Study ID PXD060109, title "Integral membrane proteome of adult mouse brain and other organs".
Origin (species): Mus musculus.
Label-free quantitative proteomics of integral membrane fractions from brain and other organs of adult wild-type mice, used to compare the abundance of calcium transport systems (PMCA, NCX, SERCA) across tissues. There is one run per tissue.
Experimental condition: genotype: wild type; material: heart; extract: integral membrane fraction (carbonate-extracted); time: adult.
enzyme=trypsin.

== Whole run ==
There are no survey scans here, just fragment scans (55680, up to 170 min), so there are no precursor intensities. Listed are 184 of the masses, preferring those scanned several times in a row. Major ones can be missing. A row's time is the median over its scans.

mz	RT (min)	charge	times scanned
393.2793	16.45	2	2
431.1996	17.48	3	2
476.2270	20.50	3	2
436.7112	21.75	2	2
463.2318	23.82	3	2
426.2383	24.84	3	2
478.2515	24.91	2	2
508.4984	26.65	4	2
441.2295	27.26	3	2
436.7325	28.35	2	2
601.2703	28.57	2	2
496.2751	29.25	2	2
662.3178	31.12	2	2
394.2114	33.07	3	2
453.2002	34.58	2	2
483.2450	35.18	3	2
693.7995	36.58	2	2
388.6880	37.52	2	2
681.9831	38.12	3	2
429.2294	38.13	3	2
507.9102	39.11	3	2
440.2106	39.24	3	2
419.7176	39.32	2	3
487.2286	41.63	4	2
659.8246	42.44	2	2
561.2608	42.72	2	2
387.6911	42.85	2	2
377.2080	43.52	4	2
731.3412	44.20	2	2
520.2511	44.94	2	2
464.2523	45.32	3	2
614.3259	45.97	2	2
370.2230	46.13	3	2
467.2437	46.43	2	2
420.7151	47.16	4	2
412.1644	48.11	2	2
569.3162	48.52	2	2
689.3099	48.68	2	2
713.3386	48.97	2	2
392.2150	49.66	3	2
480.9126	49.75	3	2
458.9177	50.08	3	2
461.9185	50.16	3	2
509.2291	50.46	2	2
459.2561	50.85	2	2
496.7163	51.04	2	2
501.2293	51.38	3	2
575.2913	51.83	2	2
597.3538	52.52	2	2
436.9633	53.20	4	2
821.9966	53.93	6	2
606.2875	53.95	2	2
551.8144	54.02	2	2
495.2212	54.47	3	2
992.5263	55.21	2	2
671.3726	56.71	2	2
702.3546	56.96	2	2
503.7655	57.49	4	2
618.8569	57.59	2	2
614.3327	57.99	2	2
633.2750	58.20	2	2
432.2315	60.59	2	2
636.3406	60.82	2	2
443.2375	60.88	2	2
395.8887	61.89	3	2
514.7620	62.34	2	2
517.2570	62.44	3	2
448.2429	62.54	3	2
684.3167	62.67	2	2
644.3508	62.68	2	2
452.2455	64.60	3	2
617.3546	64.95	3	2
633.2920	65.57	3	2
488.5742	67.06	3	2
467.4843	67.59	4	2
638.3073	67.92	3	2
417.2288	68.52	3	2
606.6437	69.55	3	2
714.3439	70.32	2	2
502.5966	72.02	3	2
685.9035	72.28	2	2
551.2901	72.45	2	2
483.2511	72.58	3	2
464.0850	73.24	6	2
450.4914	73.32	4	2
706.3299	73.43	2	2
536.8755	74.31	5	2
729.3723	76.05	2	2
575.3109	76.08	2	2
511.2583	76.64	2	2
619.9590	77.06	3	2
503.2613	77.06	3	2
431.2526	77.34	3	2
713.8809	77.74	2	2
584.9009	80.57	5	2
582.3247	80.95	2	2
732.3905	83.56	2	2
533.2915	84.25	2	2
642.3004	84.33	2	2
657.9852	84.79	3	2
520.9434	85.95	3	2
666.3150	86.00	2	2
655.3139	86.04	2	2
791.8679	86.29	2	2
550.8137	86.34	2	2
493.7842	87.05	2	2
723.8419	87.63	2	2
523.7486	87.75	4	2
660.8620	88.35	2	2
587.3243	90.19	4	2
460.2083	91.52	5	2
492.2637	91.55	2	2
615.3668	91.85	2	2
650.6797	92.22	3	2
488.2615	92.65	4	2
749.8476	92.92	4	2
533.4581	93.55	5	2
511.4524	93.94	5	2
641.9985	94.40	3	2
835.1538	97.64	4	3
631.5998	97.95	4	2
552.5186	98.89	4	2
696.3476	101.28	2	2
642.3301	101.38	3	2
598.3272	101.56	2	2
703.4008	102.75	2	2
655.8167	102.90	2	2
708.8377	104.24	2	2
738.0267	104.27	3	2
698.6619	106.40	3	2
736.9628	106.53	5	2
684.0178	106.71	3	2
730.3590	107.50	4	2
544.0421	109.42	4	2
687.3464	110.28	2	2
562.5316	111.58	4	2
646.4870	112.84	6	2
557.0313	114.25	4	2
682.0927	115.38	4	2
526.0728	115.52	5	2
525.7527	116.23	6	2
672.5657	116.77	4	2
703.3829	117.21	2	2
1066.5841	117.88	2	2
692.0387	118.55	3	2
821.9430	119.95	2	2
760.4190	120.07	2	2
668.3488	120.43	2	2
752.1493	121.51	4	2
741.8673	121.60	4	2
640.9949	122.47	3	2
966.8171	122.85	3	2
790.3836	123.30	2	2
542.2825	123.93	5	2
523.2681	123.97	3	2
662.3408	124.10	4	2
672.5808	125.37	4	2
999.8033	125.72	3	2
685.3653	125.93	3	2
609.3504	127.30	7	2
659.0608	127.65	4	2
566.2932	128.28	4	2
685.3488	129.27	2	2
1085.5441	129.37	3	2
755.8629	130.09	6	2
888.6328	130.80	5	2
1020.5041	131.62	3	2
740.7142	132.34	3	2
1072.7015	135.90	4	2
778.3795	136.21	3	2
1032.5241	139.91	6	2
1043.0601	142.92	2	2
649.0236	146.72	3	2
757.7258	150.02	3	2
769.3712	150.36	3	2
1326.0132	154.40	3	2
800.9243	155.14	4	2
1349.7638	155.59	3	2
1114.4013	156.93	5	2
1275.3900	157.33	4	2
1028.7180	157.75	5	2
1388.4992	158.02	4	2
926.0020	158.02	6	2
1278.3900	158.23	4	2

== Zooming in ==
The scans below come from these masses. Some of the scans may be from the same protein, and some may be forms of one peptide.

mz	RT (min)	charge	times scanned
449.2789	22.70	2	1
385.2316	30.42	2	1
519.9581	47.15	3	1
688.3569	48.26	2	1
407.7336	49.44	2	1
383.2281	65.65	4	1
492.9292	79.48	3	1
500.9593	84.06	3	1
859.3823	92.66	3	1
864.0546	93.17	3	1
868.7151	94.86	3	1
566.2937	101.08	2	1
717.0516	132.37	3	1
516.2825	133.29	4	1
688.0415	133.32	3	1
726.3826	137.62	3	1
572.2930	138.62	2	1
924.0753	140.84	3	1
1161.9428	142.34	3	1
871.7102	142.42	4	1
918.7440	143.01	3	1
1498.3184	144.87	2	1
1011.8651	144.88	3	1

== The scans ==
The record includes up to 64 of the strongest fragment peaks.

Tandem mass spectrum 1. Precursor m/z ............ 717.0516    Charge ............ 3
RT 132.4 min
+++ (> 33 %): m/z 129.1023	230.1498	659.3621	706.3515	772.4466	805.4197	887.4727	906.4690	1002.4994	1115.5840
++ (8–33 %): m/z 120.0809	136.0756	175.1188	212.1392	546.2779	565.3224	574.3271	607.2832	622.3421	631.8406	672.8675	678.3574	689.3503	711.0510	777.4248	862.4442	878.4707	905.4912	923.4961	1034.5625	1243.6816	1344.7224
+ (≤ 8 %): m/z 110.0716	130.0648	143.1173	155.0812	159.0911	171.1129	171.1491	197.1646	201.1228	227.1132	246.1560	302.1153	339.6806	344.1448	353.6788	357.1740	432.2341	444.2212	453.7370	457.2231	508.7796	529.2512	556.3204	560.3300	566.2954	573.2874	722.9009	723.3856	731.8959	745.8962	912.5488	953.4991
Peak identities: {"Imm-Y": 136.0756, "Imm-W": 159.0911, "y1": 175.1188, "internal VT": 201.1228, "internal TK-H2O": 212.1392, "b2-NH3": 227.1132, "internal TK": 230.1498, "y2": 246.1560, "internal LDD": 344.1448, "b6(2+)": 353.6788, "y3": 432.2341, "b4": 444.2212, "b8(2+)": 453.7370, "b9-H2O(2+)": 508.7796, "y4-NH3": 529.2512, "y4": 546.2779, "b10-H2O(2+)": 565.3224, "b10(2+)": 574.3271, "b5": 607.2832, "y10(2+)": 622.3421, "b11(2+)": 631.8406, "y5": 659.3621, "y11(2+)": 672.8675, "a6": 678.3574, "b12(2+)": 689.3503, "b6": 706.3515, "prec-H2O(3+)": 711.0510, "b13(2+)": 745.8962, "y6": 772.4466, "a7": 777.4248, "b7": 805.4197, "a8": 878.4707, "y7": 887.4727, "b8": 906.4690, "y16(2+)": 953.4991, "y8": 1002.4994, "b9": 1034.5625, "y9": 1115.5840, "y10": 1243.6816, "y11": 1344.7224}
Ranking:
#1 SRAEYVVTKLDDLINWAR: very high
From: NADH dehydrogenase [ubiquinone] iron-sulfur protein 7, mitochondrial (Ndufs7, Q9DC70)

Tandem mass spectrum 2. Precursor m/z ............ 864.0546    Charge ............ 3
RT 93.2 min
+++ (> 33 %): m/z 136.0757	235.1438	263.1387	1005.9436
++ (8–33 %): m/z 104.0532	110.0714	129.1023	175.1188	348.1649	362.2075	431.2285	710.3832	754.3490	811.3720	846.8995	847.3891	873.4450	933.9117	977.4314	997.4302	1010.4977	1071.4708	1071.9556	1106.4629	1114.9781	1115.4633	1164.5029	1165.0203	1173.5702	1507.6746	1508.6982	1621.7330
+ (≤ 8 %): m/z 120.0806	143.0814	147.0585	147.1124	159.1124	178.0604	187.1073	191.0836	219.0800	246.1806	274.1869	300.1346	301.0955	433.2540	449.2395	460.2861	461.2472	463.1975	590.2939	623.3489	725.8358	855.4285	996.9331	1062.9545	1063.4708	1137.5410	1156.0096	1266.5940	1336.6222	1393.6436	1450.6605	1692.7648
Peak identities: {"Imm-M": 104.0532, "Imm-H": 110.0714, "Imm-Y": 136.0757, "internal VS-CO": 159.1124, "y1": 175.1188, "internal VS": 187.1073, "internal SM-CO": 191.0836, "internal SM": 219.0800, "a2": 235.1438, "b2": 263.1387, "y2": 274.1869, "b3": 362.2075, "b4-H2O": 431.2285, "b4": 449.2395, "y4": 460.2861, "y5": 623.3489, "y6": 710.3832, "y12(2+)": 725.8358, "y13(2+)": 754.3490, "y14(2+)": 811.3720, "y15(2+)": 846.8995, "y7-H2O": 855.4285, "y7": 873.4450, "y16(2+)": 933.9117, "y17(2+)": 977.4314, "y18-H2O(2+)": 996.9331, "y18-NH3(2+)": 997.4302, "y18(2+)": 1005.9436, "y8": 1010.4977, "y19-NH3(2+)": 1062.9545, "y19(2+)": 1071.4708, "y20-NH3(2+)": 1106.4629, "y20(2+)": 1114.9781, "y21-NH3(2+)": 1156.0096, "y21(2+)": 1164.5029, "y9": 1173.5702, "y10": 1336.6222, "y11": 1393.6436, "y12": 1450.6605, "y13": 1507.6746, "y14": 1621.7330, "y15": 1692.7648}
Ranking:
#1 YVVSMGSC[Propionamide]ANGGGYYHYSYSVVR: high
From: NADH dehydrogenase [ubiquinone] iron-sulfur protein 7, mitochondrial (Ndufs7, Q9DC70)

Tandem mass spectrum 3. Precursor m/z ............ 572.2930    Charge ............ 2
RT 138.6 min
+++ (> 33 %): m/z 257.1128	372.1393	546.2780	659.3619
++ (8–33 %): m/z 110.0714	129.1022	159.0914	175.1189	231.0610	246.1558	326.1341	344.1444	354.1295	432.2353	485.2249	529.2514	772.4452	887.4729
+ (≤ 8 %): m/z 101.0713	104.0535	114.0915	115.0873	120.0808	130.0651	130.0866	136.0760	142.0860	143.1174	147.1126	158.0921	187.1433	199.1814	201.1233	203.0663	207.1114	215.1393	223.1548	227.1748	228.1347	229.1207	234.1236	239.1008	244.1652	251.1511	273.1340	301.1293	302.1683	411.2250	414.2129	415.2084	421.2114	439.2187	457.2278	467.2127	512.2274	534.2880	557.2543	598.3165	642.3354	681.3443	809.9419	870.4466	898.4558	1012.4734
Against scan 1, this peptide measures about 1005.56 Da lighter. The peaks in common include scan 1's y1, y2, y3, y4, y5, y6 and y7.
Peak identities: {"a1": 114.0915, "b1": 142.0860, "y1-NH3": 158.0921, "Imm-W": 159.0914, "y1": 175.1189, "internal LI-CO": 199.1814, "internal DD-CO": 203.0663, "internal LI": 227.1748, "internal IN": 228.1347, "a2": 229.1207, "internal DD": 231.0610, "b2-H2O": 239.1008, "y2": 246.1558, "b2": 257.1128, "internal NW-CO": 273.1340, "internal NW": 301.1293, "a3": 344.1444, "b3-H2O": 354.1295, "b3": 372.1393, "internal INW": 414.2129, "y3-NH3": 415.2084, "y3": 432.2353, "a4": 457.2278, "b4-H2O": 467.2127, "b4": 485.2249, "y4-NH3": 529.2514, "y4": 546.2780, "y5-NH3": 642.3354, "y5": 659.3619, "y6": 772.4452, "y7-NH3": 870.4466, "y7": 887.4729}
Ranking:
#1 [Formyl]-LDDLINWAR: moderate
From: NADH dehydrogenase [ubiquinone] iron-sulfur protein 7, mitochondrial (Ndufs7, Q9DC70), if the peptide is right

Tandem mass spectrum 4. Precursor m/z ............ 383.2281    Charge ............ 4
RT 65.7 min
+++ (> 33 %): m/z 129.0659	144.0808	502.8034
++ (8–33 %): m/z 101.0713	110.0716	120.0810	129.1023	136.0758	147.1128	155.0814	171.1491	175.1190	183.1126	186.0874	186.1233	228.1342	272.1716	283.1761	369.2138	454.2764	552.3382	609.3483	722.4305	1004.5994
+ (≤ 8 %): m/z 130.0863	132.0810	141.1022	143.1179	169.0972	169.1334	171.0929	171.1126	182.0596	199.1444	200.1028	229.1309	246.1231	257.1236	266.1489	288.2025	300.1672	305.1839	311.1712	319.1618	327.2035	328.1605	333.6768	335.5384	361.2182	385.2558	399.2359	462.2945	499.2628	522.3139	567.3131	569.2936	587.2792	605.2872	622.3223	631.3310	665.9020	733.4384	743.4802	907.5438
Peak identities: {"a2": 101.0713, "Imm-H": 110.0716, "b2": 129.0659, "internal AV-CO": 143.1179, "internal AV": 171.1126, "internal VV-CO": 171.1491, "y1": 175.1190, "internal GAG": 186.0874, "internal VV": 199.1444, "b3": 200.1028, "internal GAV": 228.1342, "a4": 229.1309, "b4": 257.1236, "y2": 272.1716, "internal PK[Carbamidomethyl]": 283.1761, "a5": 300.1672, "internal GAVV": 327.2035, "b5": 328.1605, "y8(3+)": 335.5384, "y3": 385.2558, "y7(2+)": 454.2764, "y8(2+)": 502.8034, "y4": 522.3139, "y9(2+)": 552.3382, "y5": 609.3483, "y12(2+)": 665.9020, "y6": 722.4305, "internal PK[Carbamidomethyl]LSHL": 733.4384, "y7": 907.5438, "y8": 1004.5994}
Ranking:
#1 AGAGAVVPK[Carbamidomethyl]LSHLPR: high
From: NADH dehydrogenase [ubiquinone] iron-sulfur protein 7, mitochondrial (Ndufs7, Q9DC70)

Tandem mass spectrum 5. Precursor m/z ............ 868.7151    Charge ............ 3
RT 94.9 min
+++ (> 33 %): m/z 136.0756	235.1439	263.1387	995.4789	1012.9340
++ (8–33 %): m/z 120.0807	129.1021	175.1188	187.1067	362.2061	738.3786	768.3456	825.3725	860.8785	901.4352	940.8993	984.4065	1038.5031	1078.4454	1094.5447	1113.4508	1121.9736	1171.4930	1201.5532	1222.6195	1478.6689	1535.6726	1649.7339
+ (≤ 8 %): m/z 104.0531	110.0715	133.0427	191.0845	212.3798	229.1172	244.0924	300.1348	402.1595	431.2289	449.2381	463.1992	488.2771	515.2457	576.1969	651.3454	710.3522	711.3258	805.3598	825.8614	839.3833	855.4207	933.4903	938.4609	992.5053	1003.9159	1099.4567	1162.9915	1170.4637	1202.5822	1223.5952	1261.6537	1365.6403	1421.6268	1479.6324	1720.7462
Compared with scan 2, this peptide measures about 13.98 Da heavier. Shared peaks include that scan's b2, b3, b4 and y1. Shifted by that mass, divided by the ion's charge: scan 2's y16(2+) to 940.8993, y17(2+) to 984.4065, y18(2+) to 1012.9340, y19(2+) to 1078.4454, y20(2+) to 1121.9736.
Peak identities: {"Imm-M": 104.0531, "Imm-H": 110.0715, "Imm-C(cam)": 133.0427, "Imm-Y": 136.0756, "y1": 175.1188, "internal VS": 187.1067, "a2": 235.1439, "b2": 263.1387, "b3": 362.2061, "b4-H2O": 431.2289, "b4": 449.2381, "y4": 488.2771, "y5": 651.3454, "y11(2+)": 711.3258, "y6": 738.3786, "y13(2+)": 768.3456, "y14(2+)": 825.3725, "y15(2+)": 860.8785, "y7": 901.4352, "y16(2+)": 940.8993, "y17(2+)": 984.4065, "y18-H2O(2+)": 1003.9159, "y18(2+)": 1012.9340, "y8": 1038.5031, "y19(2+)": 1078.4454, "y20-NH3(2+)": 1113.4508, "y20(2+)": 1121.9736, "y21-NH3(2+)": 1162.9915, "y21(2+)": 1171.4930, "y9": 1201.5532, "y11": 1421.6268, "y12": 1478.6689, "y13": 1535.6726, "y14": 1649.7339, "y15": 1720.7462}
Ranking:
#1 YVVSMGSC[Carbamidomethyl]ANGGGYYHYSYS[Formyl]VVR: high
From: NADH dehydrogenase [ubiquinone] iron-sulfur protein 7, mitochondrial (Ndufs7, Q9DC70)

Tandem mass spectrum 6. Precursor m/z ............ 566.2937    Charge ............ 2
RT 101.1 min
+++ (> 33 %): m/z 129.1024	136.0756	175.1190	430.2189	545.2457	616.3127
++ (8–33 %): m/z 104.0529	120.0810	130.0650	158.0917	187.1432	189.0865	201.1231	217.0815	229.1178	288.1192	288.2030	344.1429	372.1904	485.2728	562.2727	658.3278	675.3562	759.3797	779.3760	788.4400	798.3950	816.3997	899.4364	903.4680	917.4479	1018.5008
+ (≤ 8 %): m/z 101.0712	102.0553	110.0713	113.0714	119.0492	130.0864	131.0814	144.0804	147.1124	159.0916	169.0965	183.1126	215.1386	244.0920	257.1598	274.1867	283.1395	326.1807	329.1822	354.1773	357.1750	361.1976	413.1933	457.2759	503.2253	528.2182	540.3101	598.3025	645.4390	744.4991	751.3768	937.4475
Peak identities: {"y1-NH3": 158.0917, "Imm-W": 159.0916, "y1": 175.1190, "a2": 201.1231, "b2": 229.1178, "b3": 344.1429, "y3-H2O": 430.2189, "y4-NH3": 545.2457, "y4": 562.2727, "y5-NH3": 658.3278, "y5": 675.3562, "y6": 788.4400, "y7": 903.4680, "y8": 1018.5008}
Ranking:
#1 LDDLINW[Oxidation]AR: moderate
From: NADH dehydrogenase [ubiquinone] iron-sulfur protein 7, mitochondrial (Ndufs7, Q9DC70), if the peptide is right

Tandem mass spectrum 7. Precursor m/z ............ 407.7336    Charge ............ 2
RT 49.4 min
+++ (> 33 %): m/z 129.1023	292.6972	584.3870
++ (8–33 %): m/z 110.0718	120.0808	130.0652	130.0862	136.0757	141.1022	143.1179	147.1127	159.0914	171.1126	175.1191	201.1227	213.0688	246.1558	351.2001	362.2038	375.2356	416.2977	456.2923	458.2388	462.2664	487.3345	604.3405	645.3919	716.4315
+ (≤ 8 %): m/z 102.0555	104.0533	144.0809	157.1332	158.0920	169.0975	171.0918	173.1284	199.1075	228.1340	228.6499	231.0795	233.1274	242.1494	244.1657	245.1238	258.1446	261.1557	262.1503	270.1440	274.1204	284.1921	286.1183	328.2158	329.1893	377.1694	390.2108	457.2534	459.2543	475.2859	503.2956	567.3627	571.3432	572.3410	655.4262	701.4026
Peak identities: {"Imm-M": 104.0533, "y1-H2O": 129.1023, "y1-NH3": 130.0862, "y1": 147.1127, "b2-H2O": 213.0688, "b2": 231.0795, "y5(2+)": 292.6972, "y6(2+)": 328.2158, "y3": 416.2977, "y4": 487.3345, "y5-NH3": 567.3627, "y5": 584.3870, "y6": 655.4262}
Ranking:
#1 [Formyl]-MAPALRK: high
From: NADH dehydrogenase [ubiquinone] iron-sulfur protein 7, mitochondrial (Ndufs7, Q9DC70)

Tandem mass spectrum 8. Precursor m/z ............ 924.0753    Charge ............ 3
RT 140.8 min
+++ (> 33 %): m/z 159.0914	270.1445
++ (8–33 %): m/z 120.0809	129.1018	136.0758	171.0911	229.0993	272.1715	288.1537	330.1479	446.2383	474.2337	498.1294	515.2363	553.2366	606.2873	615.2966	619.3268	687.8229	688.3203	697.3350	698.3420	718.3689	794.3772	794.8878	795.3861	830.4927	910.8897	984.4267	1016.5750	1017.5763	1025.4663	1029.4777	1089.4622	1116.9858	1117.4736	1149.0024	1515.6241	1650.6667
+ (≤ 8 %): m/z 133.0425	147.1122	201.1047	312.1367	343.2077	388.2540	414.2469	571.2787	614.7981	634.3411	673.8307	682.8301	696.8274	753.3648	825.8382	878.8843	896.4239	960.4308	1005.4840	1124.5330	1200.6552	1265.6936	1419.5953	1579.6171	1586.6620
Peak identities: {"Imm-F": 120.0809, "Imm-C(cam)": 133.0425, "Imm-W": 159.0914, "internal PM-CO": 201.1047, "internal PM": 229.0993, "b3-H2O": 270.1445, "y2": 272.1715, "b3": 288.1537, "internal PMT-H2O": 312.1367, "internal PMT": 330.1479, "y3": 343.2077, "y4": 414.2469, "a4": 446.2383, "b4": 474.2337, "b5": 571.2787, "y6-CH4SO": 634.3411, "y6": 698.3420, "y14(2+)": 825.8382, "y16-CH4SO(2+)": 878.8843, "y8-CH4SO": 896.4239, "y16(2+)": 910.8897, "y8": 960.4308, "y17(2+)": 984.4267, "y9-CH4SO": 1025.4663, "y9": 1089.4622, "y10-CH4SO": 1124.5330, "y20(2+)": 1149.0024, "y12": 1419.5953, "y13-CH4SO": 1515.6241, "y13": 1579.6171, "y14-CH4SO": 1586.6620, "y14": 1650.6667}
Ranking:
#1 SSLWPMTFGLAC[Carbamidomethyl]C[Carbamidomethyl]AVEMMHM[Oxidation]AAPR: high
From: NADH dehydrogenase [ubiquinone] iron-sulfur protein 7, mitochondrial (Ndufs7, Q9DC70)

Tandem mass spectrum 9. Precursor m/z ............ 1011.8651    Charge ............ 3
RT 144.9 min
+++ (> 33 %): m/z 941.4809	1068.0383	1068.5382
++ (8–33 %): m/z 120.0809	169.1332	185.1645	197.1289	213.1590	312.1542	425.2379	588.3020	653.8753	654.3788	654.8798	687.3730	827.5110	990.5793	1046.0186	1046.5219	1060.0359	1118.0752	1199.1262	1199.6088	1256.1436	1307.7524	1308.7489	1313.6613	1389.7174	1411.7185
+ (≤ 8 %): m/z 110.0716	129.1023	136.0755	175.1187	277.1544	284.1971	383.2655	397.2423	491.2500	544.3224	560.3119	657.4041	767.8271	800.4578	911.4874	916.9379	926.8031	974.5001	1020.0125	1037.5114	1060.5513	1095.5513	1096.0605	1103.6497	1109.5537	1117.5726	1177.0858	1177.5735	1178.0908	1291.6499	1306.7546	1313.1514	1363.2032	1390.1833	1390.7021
Peak identities: {"Imm-Y": 136.0755, "y1": 175.1187, "a2": 185.1645, "b2": 213.1590, "internal GIL": 284.1971, "internal PVD": 312.1542, "internal PVDI": 425.2379, "internal VDIY": 491.2500, "y4": 544.3224, "internal PVDIY": 588.3020, "y5": 657.4041, "internal PVDIYV": 687.3730, "b7": 800.4578, "y7": 827.5110, "y8": 990.5793, "y19(2+)": 1068.0383, "y9": 1103.6497, "y20(2+)": 1117.5726, "y23(2+)": 1313.1514, "b13-H2O": 1389.7174}
Ranking:
#1 IVPVDIYVPGC[Carbamidomethyl]PPTAEALLYGILQLQR plus a calcium ion in place of two protons (+37.947 Da), site not determined: low
From: NADH dehydrogenase [ubiquinone] iron-sulfur protein 7, mitochondrial (Ndufs7, Q9DC70), if the peptide is right

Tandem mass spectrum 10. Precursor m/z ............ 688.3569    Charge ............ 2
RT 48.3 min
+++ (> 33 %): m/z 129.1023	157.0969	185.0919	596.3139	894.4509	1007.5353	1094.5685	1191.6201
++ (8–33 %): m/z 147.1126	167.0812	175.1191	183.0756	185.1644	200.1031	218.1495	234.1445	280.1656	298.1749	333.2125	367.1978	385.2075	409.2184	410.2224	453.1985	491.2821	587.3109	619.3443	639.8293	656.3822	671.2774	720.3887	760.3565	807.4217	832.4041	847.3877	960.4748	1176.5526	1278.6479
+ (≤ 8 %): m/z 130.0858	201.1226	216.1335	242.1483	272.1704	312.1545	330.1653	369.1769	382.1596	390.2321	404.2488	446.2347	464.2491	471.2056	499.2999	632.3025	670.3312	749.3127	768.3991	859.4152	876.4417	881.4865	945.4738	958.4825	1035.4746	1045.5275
Peak identities: {"y1-H2O": 129.1023, "y1-NH3": 130.0858, "y1": 147.1126, "a2": 157.0969, "b2-H2O": 167.0812, "b2": 185.0919, "internal SL": 201.1226, "y2-H2O": 216.1335, "y2": 234.1445, "internal PSL-H2O": 280.1656, "internal PSL": 298.1749, "y3": 333.2125, "b4": 369.1769, "internal SPSL": 385.2075, "y4": 404.2488, "b5-H2O": 464.2491, "y5": 491.2821, "y12-H2O(2+)": 587.3109, "y12(2+)": 596.3139, "y6": 619.3443, "y13(2+)": 639.8293, "y7": 720.3887, "y8": 807.4217, "y9-H2O": 876.4417, "y9": 894.4509, "y10": 1007.5353, "y11": 1094.5685, "y12": 1191.6201, "y13": 1278.6479}
Ranking:
#1 PSPSLSSTQSAVSK: very high
From: NADH dehydrogenase [ubiquinone] iron-sulfur protein 7, mitochondrial (Ndufs7, Q9DC70)

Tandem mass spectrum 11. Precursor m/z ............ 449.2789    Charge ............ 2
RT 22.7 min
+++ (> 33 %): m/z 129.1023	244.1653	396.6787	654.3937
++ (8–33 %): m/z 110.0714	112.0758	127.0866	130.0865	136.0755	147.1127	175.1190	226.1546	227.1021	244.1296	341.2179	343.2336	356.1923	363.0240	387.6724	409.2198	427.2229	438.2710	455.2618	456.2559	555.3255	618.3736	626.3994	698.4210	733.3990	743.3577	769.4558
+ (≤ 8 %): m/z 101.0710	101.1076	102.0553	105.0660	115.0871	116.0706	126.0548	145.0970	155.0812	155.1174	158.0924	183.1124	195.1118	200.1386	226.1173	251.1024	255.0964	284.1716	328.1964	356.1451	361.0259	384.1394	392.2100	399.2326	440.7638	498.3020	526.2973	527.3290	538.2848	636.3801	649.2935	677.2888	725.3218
Peak identities: {"a1": 101.1076, "y1-H2O": 129.1023, "y1-NH3": 130.0865, "y1": 147.1127, "b2-NH3": 183.1124, "b2": 200.1386, "y2-H2O": 226.1546, "y2": 244.1653, "b4": 328.1964, "y3": 343.2336, "prec-NH3(2+)": 440.7638, "b6": 456.2559, "a7": 527.3290, "b7": 555.3255, "a8": 626.3994, "b8-H2O": 636.3801, "b8": 654.3937, "y8": 698.4210, "y9": 769.4558}
Ranking:
#1 KAGAGAVVPK: very high
From: NADH dehydrogenase [ubiquinone] iron-sulfur protein 7, mitochondrial (Ndufs7, Q9DC70)

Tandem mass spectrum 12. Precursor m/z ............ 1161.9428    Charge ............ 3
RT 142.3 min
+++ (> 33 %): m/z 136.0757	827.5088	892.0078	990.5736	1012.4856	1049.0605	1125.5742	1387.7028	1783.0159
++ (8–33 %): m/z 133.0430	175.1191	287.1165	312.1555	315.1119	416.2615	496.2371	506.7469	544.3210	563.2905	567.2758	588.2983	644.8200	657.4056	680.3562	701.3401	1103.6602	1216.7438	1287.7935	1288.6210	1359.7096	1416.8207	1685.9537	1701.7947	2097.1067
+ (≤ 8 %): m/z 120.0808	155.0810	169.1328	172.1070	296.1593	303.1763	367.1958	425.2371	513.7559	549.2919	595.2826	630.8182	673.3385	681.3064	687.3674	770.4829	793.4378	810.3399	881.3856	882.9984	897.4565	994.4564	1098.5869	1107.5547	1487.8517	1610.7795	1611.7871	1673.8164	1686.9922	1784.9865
Peak identities: {"Imm-C(cam)": 133.0430, "Imm-Y": 136.0757, "internal PG": 155.0810, "y1": 175.1191, "internal PPT": 296.1593, "y2": 303.1763, "internal PVD": 312.1555, "internal PGC[Carbamidomethyl]": 315.1119, "internal PPTA": 367.1958, "y3": 416.2615, "internal PVDI": 425.2371, "internal PPTAE": 496.2371, "b9(2+)": 506.7469, "y4": 544.3210, "b10(2+)": 563.2905, "internal PPTAEA": 567.2758, "internal PVDIY": 588.2983, "b11(2+)": 644.8200, "y5": 657.4056, "internal PVDIYV": 687.3674, "b6": 701.3401, "y6": 770.4829, "y7": 827.5088, "y16-H2O(2+)": 882.9984, "y16(2+)": 892.0078, "b8": 897.4565, "y8": 990.5736, "b9": 1012.4856, "y19(2+)": 1049.0605, "y20(2+)": 1098.5869, "y9": 1103.6602, "b10-H2O": 1107.5547, "b10": 1125.5742, "y10": 1216.7438, "y11": 1287.7935, "b11": 1288.6210, "a12": 1359.7096, "b12": 1387.7028, "y12": 1416.8207, "y13": 1487.8517, "a15": 1673.8164, "y15": 1685.9537, "b15": 1701.7947, "y16": 1783.0159, "y19": 2097.1067}
Ranking:
#1 GC[Carbamidomethyl]DRIVPVDIYVPGC[Carbamidomethyl]PPTAEALLYGILQLQR: very high
From: NADH dehydrogenase [ubiquinone] iron-sulfur protein 7, mitochondrial (Ndufs7, Q9DC70)

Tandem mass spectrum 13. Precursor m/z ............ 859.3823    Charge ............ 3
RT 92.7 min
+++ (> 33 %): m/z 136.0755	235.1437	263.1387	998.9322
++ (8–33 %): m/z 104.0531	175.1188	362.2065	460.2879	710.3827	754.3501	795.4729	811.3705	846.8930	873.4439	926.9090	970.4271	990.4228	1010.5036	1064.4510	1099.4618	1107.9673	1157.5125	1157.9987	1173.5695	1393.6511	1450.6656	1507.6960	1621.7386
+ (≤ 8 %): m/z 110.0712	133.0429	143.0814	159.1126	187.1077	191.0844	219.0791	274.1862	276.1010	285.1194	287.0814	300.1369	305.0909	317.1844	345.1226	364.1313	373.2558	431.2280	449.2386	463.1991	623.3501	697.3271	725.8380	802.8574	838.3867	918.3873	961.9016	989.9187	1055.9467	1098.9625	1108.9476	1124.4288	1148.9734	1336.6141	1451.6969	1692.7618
Compared with scan 2, this peptide measures about 14.02 Da lighter. Recurring here: scan 2's y12, y12(2+), y13, y13(2+), y14, y14(2+), y15 and y15(2+). Moved by the same mass, divided by the ion's charge: scan 2's y16(2+) to 926.9090, y17(2+) to 970.4271, y18(2+) to 998.9322, y19(2+) to 1064.4510, y20(2+) to 1107.9673.
Peak identities: {"Imm-M": 104.0531, "Imm-H": 110.0712, "Imm-C(cam)": 133.0429, "Imm-Y": 136.0755, "internal VS-CO": 159.1126, "y1": 175.1188, "internal VS": 187.1077, "internal SM-CO": 191.0844, "internal SM": 219.0791, "a2": 235.1437, "b2": 263.1387, "y2": 274.1862, "internal SMG": 276.1010, "internal GSC[Carbamidomethyl]-H2O": 287.0814, "internal GSC[Carbamidomethyl]": 305.0909, "b3": 362.2065, "y3": 373.2558, "b4-H2O": 431.2280, "b4": 449.2386, "y4": 460.2879, "y5": 623.3501, "y11(2+)": 697.3271, "y6": 710.3827, "y12(2+)": 725.8380, "y13(2+)": 754.3501, "y14-NH3(2+)": 802.8574, "y14(2+)": 811.3705, "y15(2+)": 846.8930, "y7": 873.4439, "y16-NH3(2+)": 918.3873, "y16(2+)": 926.9090, "y17-NH3(2+)": 961.9016, "y17(2+)": 970.4271, "y18-H2O(2+)": 989.9187, "y18-NH3(2+)": 990.4228, "y18(2+)": 998.9322, "y8": 1010.5036, "y19-NH3(2+)": 1055.9467, "y19(2+)": 1064.4510, "y20-H2O(2+)": 1098.9625, "y20-NH3(2+)": 1099.4618, "y20(2+)": 1107.9673, "y21(2+)": 1157.5125, "y9": 1173.5695, "y11": 1393.6511, "y12": 1450.6656, "y13": 1507.6960, "y14": 1621.7386, "y15": 1692.7618}
Ranking:
#1 YVVSMGSC[Carbamidomethyl]ANGGGYYHYSYSVVR: very high
From: NADH dehydrogenase [ubiquinone] iron-sulfur protein 7, mitochondrial (Ndufs7, Q9DC70)

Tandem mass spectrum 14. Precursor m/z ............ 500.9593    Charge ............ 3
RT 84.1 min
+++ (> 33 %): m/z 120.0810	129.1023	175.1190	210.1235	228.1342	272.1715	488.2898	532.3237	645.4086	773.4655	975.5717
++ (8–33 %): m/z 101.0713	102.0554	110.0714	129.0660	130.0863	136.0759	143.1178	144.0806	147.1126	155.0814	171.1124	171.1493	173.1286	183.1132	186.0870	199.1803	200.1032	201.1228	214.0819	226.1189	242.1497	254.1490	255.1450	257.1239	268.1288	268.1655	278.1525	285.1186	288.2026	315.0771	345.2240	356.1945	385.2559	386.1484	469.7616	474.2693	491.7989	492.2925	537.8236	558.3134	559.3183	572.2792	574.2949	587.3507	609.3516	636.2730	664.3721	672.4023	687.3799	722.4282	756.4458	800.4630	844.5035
Against scan 4, this peptide measures about 29.03 Da lighter. Recurring here: that scan's b2, b3, b4, y1, y2, y3, y5 and y6. Moved by the same mass, divided by the ion's charge: that scan's y8 to 975.5717, y8(2+) to 488.2898, y9(2+) to 537.8236.
Peak identities: {"a2": 101.0713, "Imm-H": 110.0714, "b2": 129.0660, "y1": 175.1190, "internal GAG": 186.0870, "b3": 200.1032, "internal GAV": 228.1342, "y2-NH3": 255.1450, "b4": 257.1239, "y2": 272.1715, "y3": 385.2559, "y8(2+)": 488.2898, "y9(2+)": 537.8236, "y5": 609.3516, "y6": 722.4282, "y8": 975.5717}
Ranking:
#1 AGAGAVVPK[Formyl]LSHLPR: high
From: NADH dehydrogenase [ubiquinone] iron-sulfur protein 7, mitochondrial (Ndufs7, Q9DC70)

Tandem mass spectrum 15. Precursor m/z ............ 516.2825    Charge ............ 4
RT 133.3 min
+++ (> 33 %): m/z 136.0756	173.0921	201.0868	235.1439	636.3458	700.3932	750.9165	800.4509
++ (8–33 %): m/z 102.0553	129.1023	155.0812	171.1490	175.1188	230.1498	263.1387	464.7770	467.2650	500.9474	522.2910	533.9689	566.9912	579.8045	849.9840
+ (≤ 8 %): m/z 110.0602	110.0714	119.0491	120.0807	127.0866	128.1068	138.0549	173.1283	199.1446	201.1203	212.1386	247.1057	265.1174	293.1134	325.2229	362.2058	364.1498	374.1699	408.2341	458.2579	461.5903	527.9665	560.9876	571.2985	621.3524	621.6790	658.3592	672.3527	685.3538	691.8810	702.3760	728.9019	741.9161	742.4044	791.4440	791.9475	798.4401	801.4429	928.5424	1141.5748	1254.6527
Peak identities: {"Imm-E": 102.0553, "Imm-Y": 136.0756, "internal VV-CO": 171.1490, "a2": 173.0921, "y1": 175.1188, "internal VV": 199.1446, "b2": 201.0868, "internal TK-H2O": 212.1386, "internal TK": 230.1498, "internal YV-CO": 235.1439, "internal YV": 263.1387, "internal EY-CO": 265.1174, "internal EY": 293.1134, "internal YVV": 362.2058, "b3": 364.1498, "y6(2+)": 408.2341, "internal TKLD": 458.2579, "y7(2+)": 464.7770, "y11(3+)": 467.2650, "y12(3+)": 500.9474, "y8(2+)": 522.2910, "y13(3+)": 533.9689, "y14(3+)": 566.9912, "y9(2+)": 579.8045, "y15(3+)": 621.3524, "y10(2+)": 636.3458, "b12-NH3(2+)": 672.3527, "y5-NH3": 685.3538, "y11-NH3(2+)": 691.8810, "y11(2+)": 700.3932, "y5": 702.3760, "y12-H2O(2+)": 741.9161, "y12-NH3(2+)": 742.4044, "y12(2+)": 750.9165, "y6-NH3": 798.4401, "y13(2+)": 800.4509, "y14(2+)": 849.9840, "y7": 928.5424, "y9-NH3": 1141.5748, "y10-NH3": 1254.6527}
Ranking:
#1 AEYVVTKLDDLINWARR: very high
From: NADH dehydrogenase [ubiquinone] iron-sulfur protein 7, mitochondrial (Ndufs7, Q9DC70)

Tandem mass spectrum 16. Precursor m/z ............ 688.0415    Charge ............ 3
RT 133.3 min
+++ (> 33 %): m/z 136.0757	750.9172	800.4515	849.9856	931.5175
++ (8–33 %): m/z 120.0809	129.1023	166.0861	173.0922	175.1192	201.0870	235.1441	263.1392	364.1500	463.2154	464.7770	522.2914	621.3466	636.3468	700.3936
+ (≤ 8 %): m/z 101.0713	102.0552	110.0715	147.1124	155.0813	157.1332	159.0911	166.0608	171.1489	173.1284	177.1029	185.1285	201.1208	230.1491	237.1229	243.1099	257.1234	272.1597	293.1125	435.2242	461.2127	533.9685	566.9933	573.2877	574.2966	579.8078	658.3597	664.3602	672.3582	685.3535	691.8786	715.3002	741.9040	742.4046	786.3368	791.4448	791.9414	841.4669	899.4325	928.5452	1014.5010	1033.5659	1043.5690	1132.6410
The same neutral mass as scan 15, at another charge and at about the same time. Shared peaks include that scan's y9(2+), y10(2+), y11(2+), y12(2+), y13(2+), y14(2+), y14(3+) and y15(3+).
Peak identities: {"Imm-E": 102.0552, "Imm-Y": 136.0757, "Imm-W": 159.0911, "a2": 173.0922, "y1": 175.1192, "b2": 201.0870, "internal TK": 230.1491, "internal YV-CO": 235.1441, "internal YV": 263.1392, "internal EY": 293.1125, "b3": 364.1500, "a4": 435.2242, "b4": 463.2154, "y7(2+)": 464.7770, "y8(2+)": 522.2914, "y14(3+)": 566.9933, "y9(2+)": 579.8078, "y15(3+)": 621.3466, "y10(2+)": 636.3468, "y16(3+)": 664.3602, "b12-NH3(2+)": 672.3582, "y5-NH3": 685.3535, "y11-NH3(2+)": 691.8786, "y11(2+)": 700.3936, "y12-NH3(2+)": 742.4046, "y12(2+)": 750.9172, "y13-NH3(2+)": 791.9414, "y13(2+)": 800.4515, "y14-NH3(2+)": 841.4669, "y14(2+)": 849.9856, "y7": 928.5452, "y15(2+)": 931.5175, "y8": 1043.5690}
Ranking:
#1 AEYVVTKLDDLINWARR: very high
From: NADH dehydrogenase [ubiquinone] iron-sulfur protein 7, mitochondrial (Ndufs7, Q9DC70)

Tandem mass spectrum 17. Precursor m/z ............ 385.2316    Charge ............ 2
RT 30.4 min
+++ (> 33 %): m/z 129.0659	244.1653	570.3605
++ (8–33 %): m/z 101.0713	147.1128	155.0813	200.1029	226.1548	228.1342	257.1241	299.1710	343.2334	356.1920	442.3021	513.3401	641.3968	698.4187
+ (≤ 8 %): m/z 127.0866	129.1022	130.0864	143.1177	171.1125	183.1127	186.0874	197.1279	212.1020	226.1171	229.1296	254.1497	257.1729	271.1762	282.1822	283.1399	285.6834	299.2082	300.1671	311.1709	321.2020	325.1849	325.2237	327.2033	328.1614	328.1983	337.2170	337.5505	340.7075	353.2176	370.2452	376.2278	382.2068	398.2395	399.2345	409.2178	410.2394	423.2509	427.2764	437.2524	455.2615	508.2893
Relative to scan 11, this peptide measures about 128.09 Da lighter. Recurring here: that scan's y1, y2, y3 and y8. Shifted by that mass: scan 11's b4 to 200.1029 (b3 here), b6 to 328.1614 (b5 here).
Peak identities: {"a2": 101.0713, "b2": 129.0659, "y1-H2O": 129.1022, "y1-NH3": 130.0864, "internal AV-CO": 143.1177, "y1": 147.1128, "internal AV": 171.1125, "internal GAG": 186.0874, "internal VP": 197.1279, "b3": 200.1029, "y2-H2O": 226.1548, "internal GAV": 228.1342, "a4": 229.1296, "y2": 244.1653, "b4": 257.1241, "y5(2+)": 257.1729, "y6(2+)": 285.6834, "internal AGAV": 299.1710, "a5": 300.1671, "y7(2+)": 321.2020, "y3-H2O": 325.2237, "internal GAVV": 327.2033, "b5": 328.1614, "y3": 343.2334, "prec-H2O(2+)": 376.2278, "b6-H2O": 409.2178, "y4": 442.3021, "b7-H2O": 508.2893, "y5": 513.3401, "y6": 570.3605, "y7": 641.3968, "y8": 698.4187}
Ranking:
#1 AGAGAVVPK: very high
From: NADH dehydrogenase [ubiquinone] iron-sulfur protein 7, mitochondrial (Ndufs7, Q9DC70)

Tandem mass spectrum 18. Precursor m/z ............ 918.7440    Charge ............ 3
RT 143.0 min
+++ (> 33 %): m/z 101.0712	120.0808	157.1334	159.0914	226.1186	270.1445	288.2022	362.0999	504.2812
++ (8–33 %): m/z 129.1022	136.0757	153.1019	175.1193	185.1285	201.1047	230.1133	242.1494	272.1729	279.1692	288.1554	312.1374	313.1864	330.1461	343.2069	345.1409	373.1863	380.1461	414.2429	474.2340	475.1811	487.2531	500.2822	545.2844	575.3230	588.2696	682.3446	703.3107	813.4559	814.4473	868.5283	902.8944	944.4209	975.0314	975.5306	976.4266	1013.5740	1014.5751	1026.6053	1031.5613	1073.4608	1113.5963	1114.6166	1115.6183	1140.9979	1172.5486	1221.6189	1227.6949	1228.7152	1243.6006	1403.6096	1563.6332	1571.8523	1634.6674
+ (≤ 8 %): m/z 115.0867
Against scan 8, this peptide measures about 15.99 Da lighter. Recurring here: that scan's b3, b4, y2, y3 and y4. Shifted by that mass: scan 8's y6 to 682.3446, y8 to 944.4209, y9 to 1073.4608, y12 to 1403.6096, y13 to 1563.6332.
Peak identities: {"Imm-F": 120.0808, "Imm-W": 159.0914, "y1": 175.1193, "internal GLA": 242.1494, "b3-H2O": 270.1445, "y2": 272.1729, "b3": 288.1554, "internal PMT-H2O": 312.1374, "internal PMT": 330.1461, "y3": 343.2069, "y4": 414.2429, "b4": 474.2340, "y5": 545.2844, "y6": 682.3446, "y16(2+)": 902.8944, "y8": 944.4209, "y17(2+)": 976.4266, "y9": 1073.4608, "y20(2+)": 1140.9979, "y10": 1172.5486, "y12": 1403.6096, "y13": 1563.6332, "y14": 1634.6674}
Ranking:
#1 SSLWPMTFGLAC[Carbamidomethyl]C[Carbamidomethyl]AVEMMHMAAPR: very high
From: NADH dehydrogenase [ubiquinone] iron-sulfur protein 7, mitochondrial (Ndufs7, Q9DC70)
Likely interfering peptide: ALQTDYITYIDDLLTSINAKPDLR, charge 3, m/z 918.15; its peaks: b2 185.1285, y2 288.2022, b3 313.1864, y4 500.2822, y7 813.4559, y9 1013.5740, y10 1114.6166

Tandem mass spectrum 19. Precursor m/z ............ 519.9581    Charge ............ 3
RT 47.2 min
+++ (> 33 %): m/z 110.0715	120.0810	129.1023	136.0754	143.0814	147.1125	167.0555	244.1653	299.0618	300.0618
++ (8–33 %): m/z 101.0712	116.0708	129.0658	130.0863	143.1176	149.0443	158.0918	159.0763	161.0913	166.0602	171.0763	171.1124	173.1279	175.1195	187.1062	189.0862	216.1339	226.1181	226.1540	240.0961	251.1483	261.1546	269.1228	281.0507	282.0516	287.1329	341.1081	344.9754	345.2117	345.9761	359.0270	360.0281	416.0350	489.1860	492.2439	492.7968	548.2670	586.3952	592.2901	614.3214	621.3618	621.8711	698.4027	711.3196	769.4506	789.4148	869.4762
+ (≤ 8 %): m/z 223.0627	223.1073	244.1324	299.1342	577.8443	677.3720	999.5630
Against scan 11, this peptide measures about 660.31 Da heavier. The peaks in common include scan 11's y1, y2 and y9.
Peak identities: {"Imm-Q": 101.0712, "y1-H2O": 129.1023, "y1-NH3": 130.0863, "y1": 147.1125, "a2": 161.0913, "b2-H2O": 171.0763, "b2": 189.0862, "y2-H2O": 226.1540, "y2": 244.1653, "internal QSA-H2O": 269.1228, "internal QSA": 287.1329, "b3-H2O": 299.1342, "y11(2+)": 492.7968, "y13(2+)": 577.8443, "y14(2+)": 621.3618, "y9": 769.4506, "b8": 789.4148}
Ranking:
#1 STQSAVSKAGAGAVVPK: high
From: NADH dehydrogenase [ubiquinone] iron-sulfur protein 7, mitochondrial (Ndufs7, Q9DC70)

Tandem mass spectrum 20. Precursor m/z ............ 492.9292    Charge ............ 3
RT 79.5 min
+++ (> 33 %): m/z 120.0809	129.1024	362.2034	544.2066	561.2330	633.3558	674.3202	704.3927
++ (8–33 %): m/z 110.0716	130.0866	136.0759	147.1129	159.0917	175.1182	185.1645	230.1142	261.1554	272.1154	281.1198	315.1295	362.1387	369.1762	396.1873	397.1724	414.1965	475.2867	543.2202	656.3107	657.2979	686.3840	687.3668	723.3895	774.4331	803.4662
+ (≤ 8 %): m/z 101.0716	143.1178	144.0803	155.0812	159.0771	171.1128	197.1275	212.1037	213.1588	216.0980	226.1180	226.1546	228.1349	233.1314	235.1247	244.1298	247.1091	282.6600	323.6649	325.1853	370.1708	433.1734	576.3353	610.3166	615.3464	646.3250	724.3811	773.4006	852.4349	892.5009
Peak identities: {"a1": 101.0716, "y1-H2O": 129.1024, "y1-NH3": 130.0866, "internal VA-CO": 143.1178, "y1": 147.1129, "internal GT": 159.0771, "internal VA": 171.1128, "internal IV-CO": 185.1645, "internal AGT-H2O": 212.1037, "internal IV": 213.1588, "internal TN": 216.0980, "internal VAG": 228.1349, "internal AGT": 230.1142, "y2-NH3": 244.1298, "internal VM[Oxidation]": 247.1091, "y2": 261.1554, "b3": 315.1295, "internal DVM[Oxidation]": 362.1387, "y3": 362.2034, "b4-H2O": 396.1873, "b4-NH3": 397.1724, "b4": 414.1965, "internal ADVM[Oxidation]": 433.1734, "y4": 475.2867, "b5-H2O": 543.2202, "b5-NH3": 544.2066, "b5": 561.2330, "y5": 576.3353, "b6-CH4SO": 610.3166, "y6-H2O": 615.3464, "y6": 633.3558, "a6": 646.3250, "b6-H2O": 656.3107, "b6": 674.3202, "y7-H2O": 686.3840, "y7-NH3": 687.3668, "y7": 704.3927, "y8": 803.4662}
Ranking:
#1 QADVM[Oxidation]IVAGTLTNK: very high
From: NADH dehydrogenase [ubiquinone] iron-sulfur protein 7, mitochondrial (Ndufs7, Q9DC70)

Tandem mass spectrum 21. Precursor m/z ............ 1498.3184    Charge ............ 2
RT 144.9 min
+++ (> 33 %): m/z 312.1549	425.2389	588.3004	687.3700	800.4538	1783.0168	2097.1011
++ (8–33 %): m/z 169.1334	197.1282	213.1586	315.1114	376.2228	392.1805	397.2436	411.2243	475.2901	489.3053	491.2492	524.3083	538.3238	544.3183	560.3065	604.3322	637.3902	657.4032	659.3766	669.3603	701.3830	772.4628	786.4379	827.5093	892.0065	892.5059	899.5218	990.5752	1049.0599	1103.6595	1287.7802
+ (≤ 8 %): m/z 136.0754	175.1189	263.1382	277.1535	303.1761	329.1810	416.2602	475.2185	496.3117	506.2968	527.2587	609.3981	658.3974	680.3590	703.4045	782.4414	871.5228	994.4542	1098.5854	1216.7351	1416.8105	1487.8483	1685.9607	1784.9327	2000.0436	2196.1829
Against scan 12, the neutral mass is about 488.18 Da lighter. Recurring here: that scan's y12, y13, y15, y16, y16(2+), y19, y19(2+) and y20(2+). Moved by the same mass: scan 12's b6 to 213.1586 (b2 here), b9 to 524.3083 (b5 here), b10 to 637.3902 (b6 here), b11 to 800.4538 (b7 here), b12 to 899.5218 (b8 here).
Peak identities: {"Imm-Y": 136.0754, "internal VP-CO": 169.1334, "y1": 175.1189, "internal VP": 197.1282, "b2": 213.1586, "internal YV": 263.1382, "internal IY": 277.1535, "y2": 303.1761, "internal PVD": 312.1549, "internal PGC[Carbamidomethyl]": 315.1114, "internal IYV": 376.2228, "internal DIY": 392.1805, "internal VPVD": 411.2243, "y3": 416.2602, "internal PVDI": 425.2389, "internal VDIY": 491.2492, "a5": 496.3117, "b5-H2O": 506.2968, "b5": 524.3083, "y4": 544.3183, "internal PVDIY": 588.3004, "a6": 609.3981, "b6": 637.3902, "y5": 657.4032, "internal PVDIYV": 687.3700, "a7": 772.4628, "b7-H2O": 782.4414, "y14-NH3(2+)": 786.4379, "b7": 800.4538, "y7": 827.5093, "a8": 871.5228, "y16(2+)": 892.0065, "y16(2+) 13C": 892.5059, "b8": 899.5218, "y8": 990.5752, "y19(2+)": 1049.0599, "y20(2+)": 1098.5854, "y9": 1103.6595, "y10": 1216.7351, "y11": 1287.7802, "y12": 1416.8105, "y13": 1487.8483, "y15": 1685.9607, "y16": 1783.0168, "y18": 2000.0436, "y19": 2097.1011, "y20": 2196.1829}
Ranking:
#1 IVPVDIYVPGC[Carbamidomethyl]PPTAEALLYGILQLQR: very high
From: NADH dehydrogenase [ubiquinone] iron-sulfur protein 7, mitochondrial (Ndufs7, Q9DC70)

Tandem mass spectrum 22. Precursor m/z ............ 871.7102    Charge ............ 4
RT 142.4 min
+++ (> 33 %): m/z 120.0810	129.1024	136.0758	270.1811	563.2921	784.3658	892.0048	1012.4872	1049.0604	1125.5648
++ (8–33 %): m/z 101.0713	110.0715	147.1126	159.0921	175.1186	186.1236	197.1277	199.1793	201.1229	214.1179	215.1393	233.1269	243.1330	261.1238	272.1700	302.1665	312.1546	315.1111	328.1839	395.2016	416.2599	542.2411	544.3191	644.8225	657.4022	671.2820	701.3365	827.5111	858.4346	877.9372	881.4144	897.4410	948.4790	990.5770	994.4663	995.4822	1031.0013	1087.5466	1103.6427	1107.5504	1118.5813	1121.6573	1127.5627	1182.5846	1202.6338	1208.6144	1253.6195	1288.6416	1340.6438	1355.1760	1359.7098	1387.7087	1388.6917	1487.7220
Same neutral mass as scan 12, at another charge and at about the same time. Recurring here: that scan's y3, y4, y5, y7, y8, y9, y16(2+) and y19(2+).
Peak identities: {"Imm-Q": 101.0713, "Imm-Y": 136.0758, "y1": 175.1186, "internal VP": 197.1277, "internal PVD": 312.1546, "internal PGC[Carbamidomethyl]": 315.1111, "internal VDI": 328.1839, "y3": 416.2599, "y4": 544.3191, "b10(2+)": 563.2921, "b11(2+)": 644.8225, "y5": 657.4022, "b6": 701.3365, "y7": 827.5111, "y16(2+)": 892.0048, "b17(2+)": 948.4790, "y8": 990.5770, "b9-H2O": 994.4663, "b9": 1012.4872, "y19(2+)": 1049.0604, "y9": 1103.6427, "b10-H2O": 1107.5504, "b10": 1125.5648, "b22-NH3(2+)": 1182.5846, "b11": 1288.6416, "a12": 1359.7098, "b12": 1387.7087}
Ranking:
#1 GC[Carbamidomethyl]DRIVPVDIYVPGC[Carbamidomethyl]PPTAEALLYGILQLQR: high
From: NADH dehydrogenase [ubiquinone] iron-sulfur protein 7, mitochondrial (Ndufs7, Q9DC70)

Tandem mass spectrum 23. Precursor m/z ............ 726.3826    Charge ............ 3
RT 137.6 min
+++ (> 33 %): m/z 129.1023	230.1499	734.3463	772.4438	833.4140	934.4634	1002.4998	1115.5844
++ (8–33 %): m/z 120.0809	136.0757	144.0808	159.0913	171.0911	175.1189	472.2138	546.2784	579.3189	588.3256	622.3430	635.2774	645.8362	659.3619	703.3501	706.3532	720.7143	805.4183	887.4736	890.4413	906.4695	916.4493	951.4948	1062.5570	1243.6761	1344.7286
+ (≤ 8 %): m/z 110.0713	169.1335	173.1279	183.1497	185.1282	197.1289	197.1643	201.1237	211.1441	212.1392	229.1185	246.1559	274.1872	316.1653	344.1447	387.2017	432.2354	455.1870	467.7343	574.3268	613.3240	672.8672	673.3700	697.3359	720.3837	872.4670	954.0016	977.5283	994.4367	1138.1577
Peak identities: {"Imm-Y": 136.0757, "Imm-W": 159.0913, "internal VT-CO": 173.1279, "y1": 175.1189, "internal VT": 201.1237, "internal TK-H2O": 212.1392, "internal LD": 229.1185, "internal TK": 230.1499, "y2": 246.1559, "internal LDD": 344.1447, "y3": 432.2354, "b4-NH3": 455.1870, "b8(2+)": 467.7343, "b4": 472.2138, "y4": 546.2784, "b10-H2O(2+)": 579.3189, "b10(2+)": 588.3256, "y10(2+)": 622.3430, "b5": 635.2774, "b11(2+)": 645.8362, "y5": 659.3619, "y11(2+)": 672.8672, "y11(2+) 13C": 673.3700, "b12(2+)": 703.3501, "a6": 706.3532, "prec-H2O(3+)": 720.3837, "prec-NH3(3+)": 720.7143, "b6": 734.3463, "y6": 772.4438, "a7": 805.4183, "b7": 833.4140, "y7": 887.4736, "a8": 906.4695, "b8-H2O": 916.4493, "b8": 934.4634, "y8": 1002.4998, "b9": 1062.5570, "y9": 1115.5844, "y10": 1243.6761, "y11": 1344.7286}
Ranking:
#1 S[Formyl]RAEYVVTKLDDLINWAR: low
#2 [Formyl]-SRAEYVVTKLDDLINWAR: very low
From: NADH dehydrogenase [ubiquinone] iron-sulfur protein 7, mitochondrial (Ndufs7, Q9DC70)

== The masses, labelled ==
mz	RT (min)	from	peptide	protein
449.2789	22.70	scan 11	KAGAGAVVPK	Ndufs7
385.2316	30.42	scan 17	AGAGAVVPK	Ndufs7
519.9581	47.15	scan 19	STQSAVSKAGAGAVVPK	Ndufs7
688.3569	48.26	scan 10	PSPSLSSTQSAVSK	Ndufs7
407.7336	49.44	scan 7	[Formyl]-MAPALRK	Ndufs7
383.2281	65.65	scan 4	AGAGAVVPK[Carbamidomethyl]LSHLPR	Ndufs7
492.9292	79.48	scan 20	QADVM[Oxidation]IVAGTLTNK	Ndufs7
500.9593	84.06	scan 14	AGAGAVVPK[Formyl]LSHLPR	Ndufs7
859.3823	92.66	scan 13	YVVSMGSC[Carbamidomethyl]ANGGGYYHYSYSVVR	Ndufs7
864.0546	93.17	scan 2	YVVSMGSC[Propionamide]ANGGGYYHYSYSVVR	Ndufs7
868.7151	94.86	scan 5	YVVSMGSC[Carbamidomethyl]ANGGGYYHYSYS[Formyl]VVR	Ndufs7
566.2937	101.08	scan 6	LDDLINW[Oxidation]AR (uncertain)	Ndufs7, if the peptide is right
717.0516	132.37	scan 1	SRAEYVVTKLDDLINWAR	Ndufs7
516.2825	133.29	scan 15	AEYVVTKLDDLINWARR	Ndufs7
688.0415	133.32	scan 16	AEYVVTKLDDLINWARR	Ndufs7
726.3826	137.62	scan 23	S[Formyl]RAEYVVTKLDDLINWAR (site uncertain)	Ndufs7
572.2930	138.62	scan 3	[Formyl]-LDDLINWAR (uncertain)	Ndufs7, if the peptide is right
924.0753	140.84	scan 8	SSLWPMTFGLAC[Carbamidomethyl]C[Carbamidomethyl]AVEMMHM[Oxidation]AAPR	Ndufs7
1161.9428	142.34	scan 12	GC[Carbamidomethyl]DRIVPVDIYVPGC[Carbamidomethyl]PPTAEALLYGILQLQR	Ndufs7
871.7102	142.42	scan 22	GC[Carbamidomethyl]DRIVPVDIYVPGC[Carbamidomethyl]PPTAEALLYGILQLQR	Ndufs7
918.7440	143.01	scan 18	SSLWPMTFGLAC[Carbamidomethyl]C[Carbamidomethyl]AVEMMHMAAPR	Ndufs7
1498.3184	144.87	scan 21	IVPVDIYVPGC[Carbamidomethyl]PPTAEALLYGILQLQR	Ndufs7
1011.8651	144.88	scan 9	IVPVDIYVPGC[Carbamidomethyl]PPTAEALLYGILQLQR plus a calcium ion in place of two protons (+37.947 Da), site not determined (only a guess)	Ndufs7, if the peptide is right

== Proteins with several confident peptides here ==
- Scans 1, 2, 4, 5, 7, 8, 10, 11, 12, 13, 14, 15, 16, 17, 18, 19, 20, 21, 22 and 23: 13 peptides of NADH dehydrogenase [ubiquinone] iron-sulfur protein 7, mitochondrial (Ndufs7, Q9DC70). These scans cover residues 40-111, 127-147 and 157-210 of its 224 residues. Scans 3, 6 and 9 may belong here too.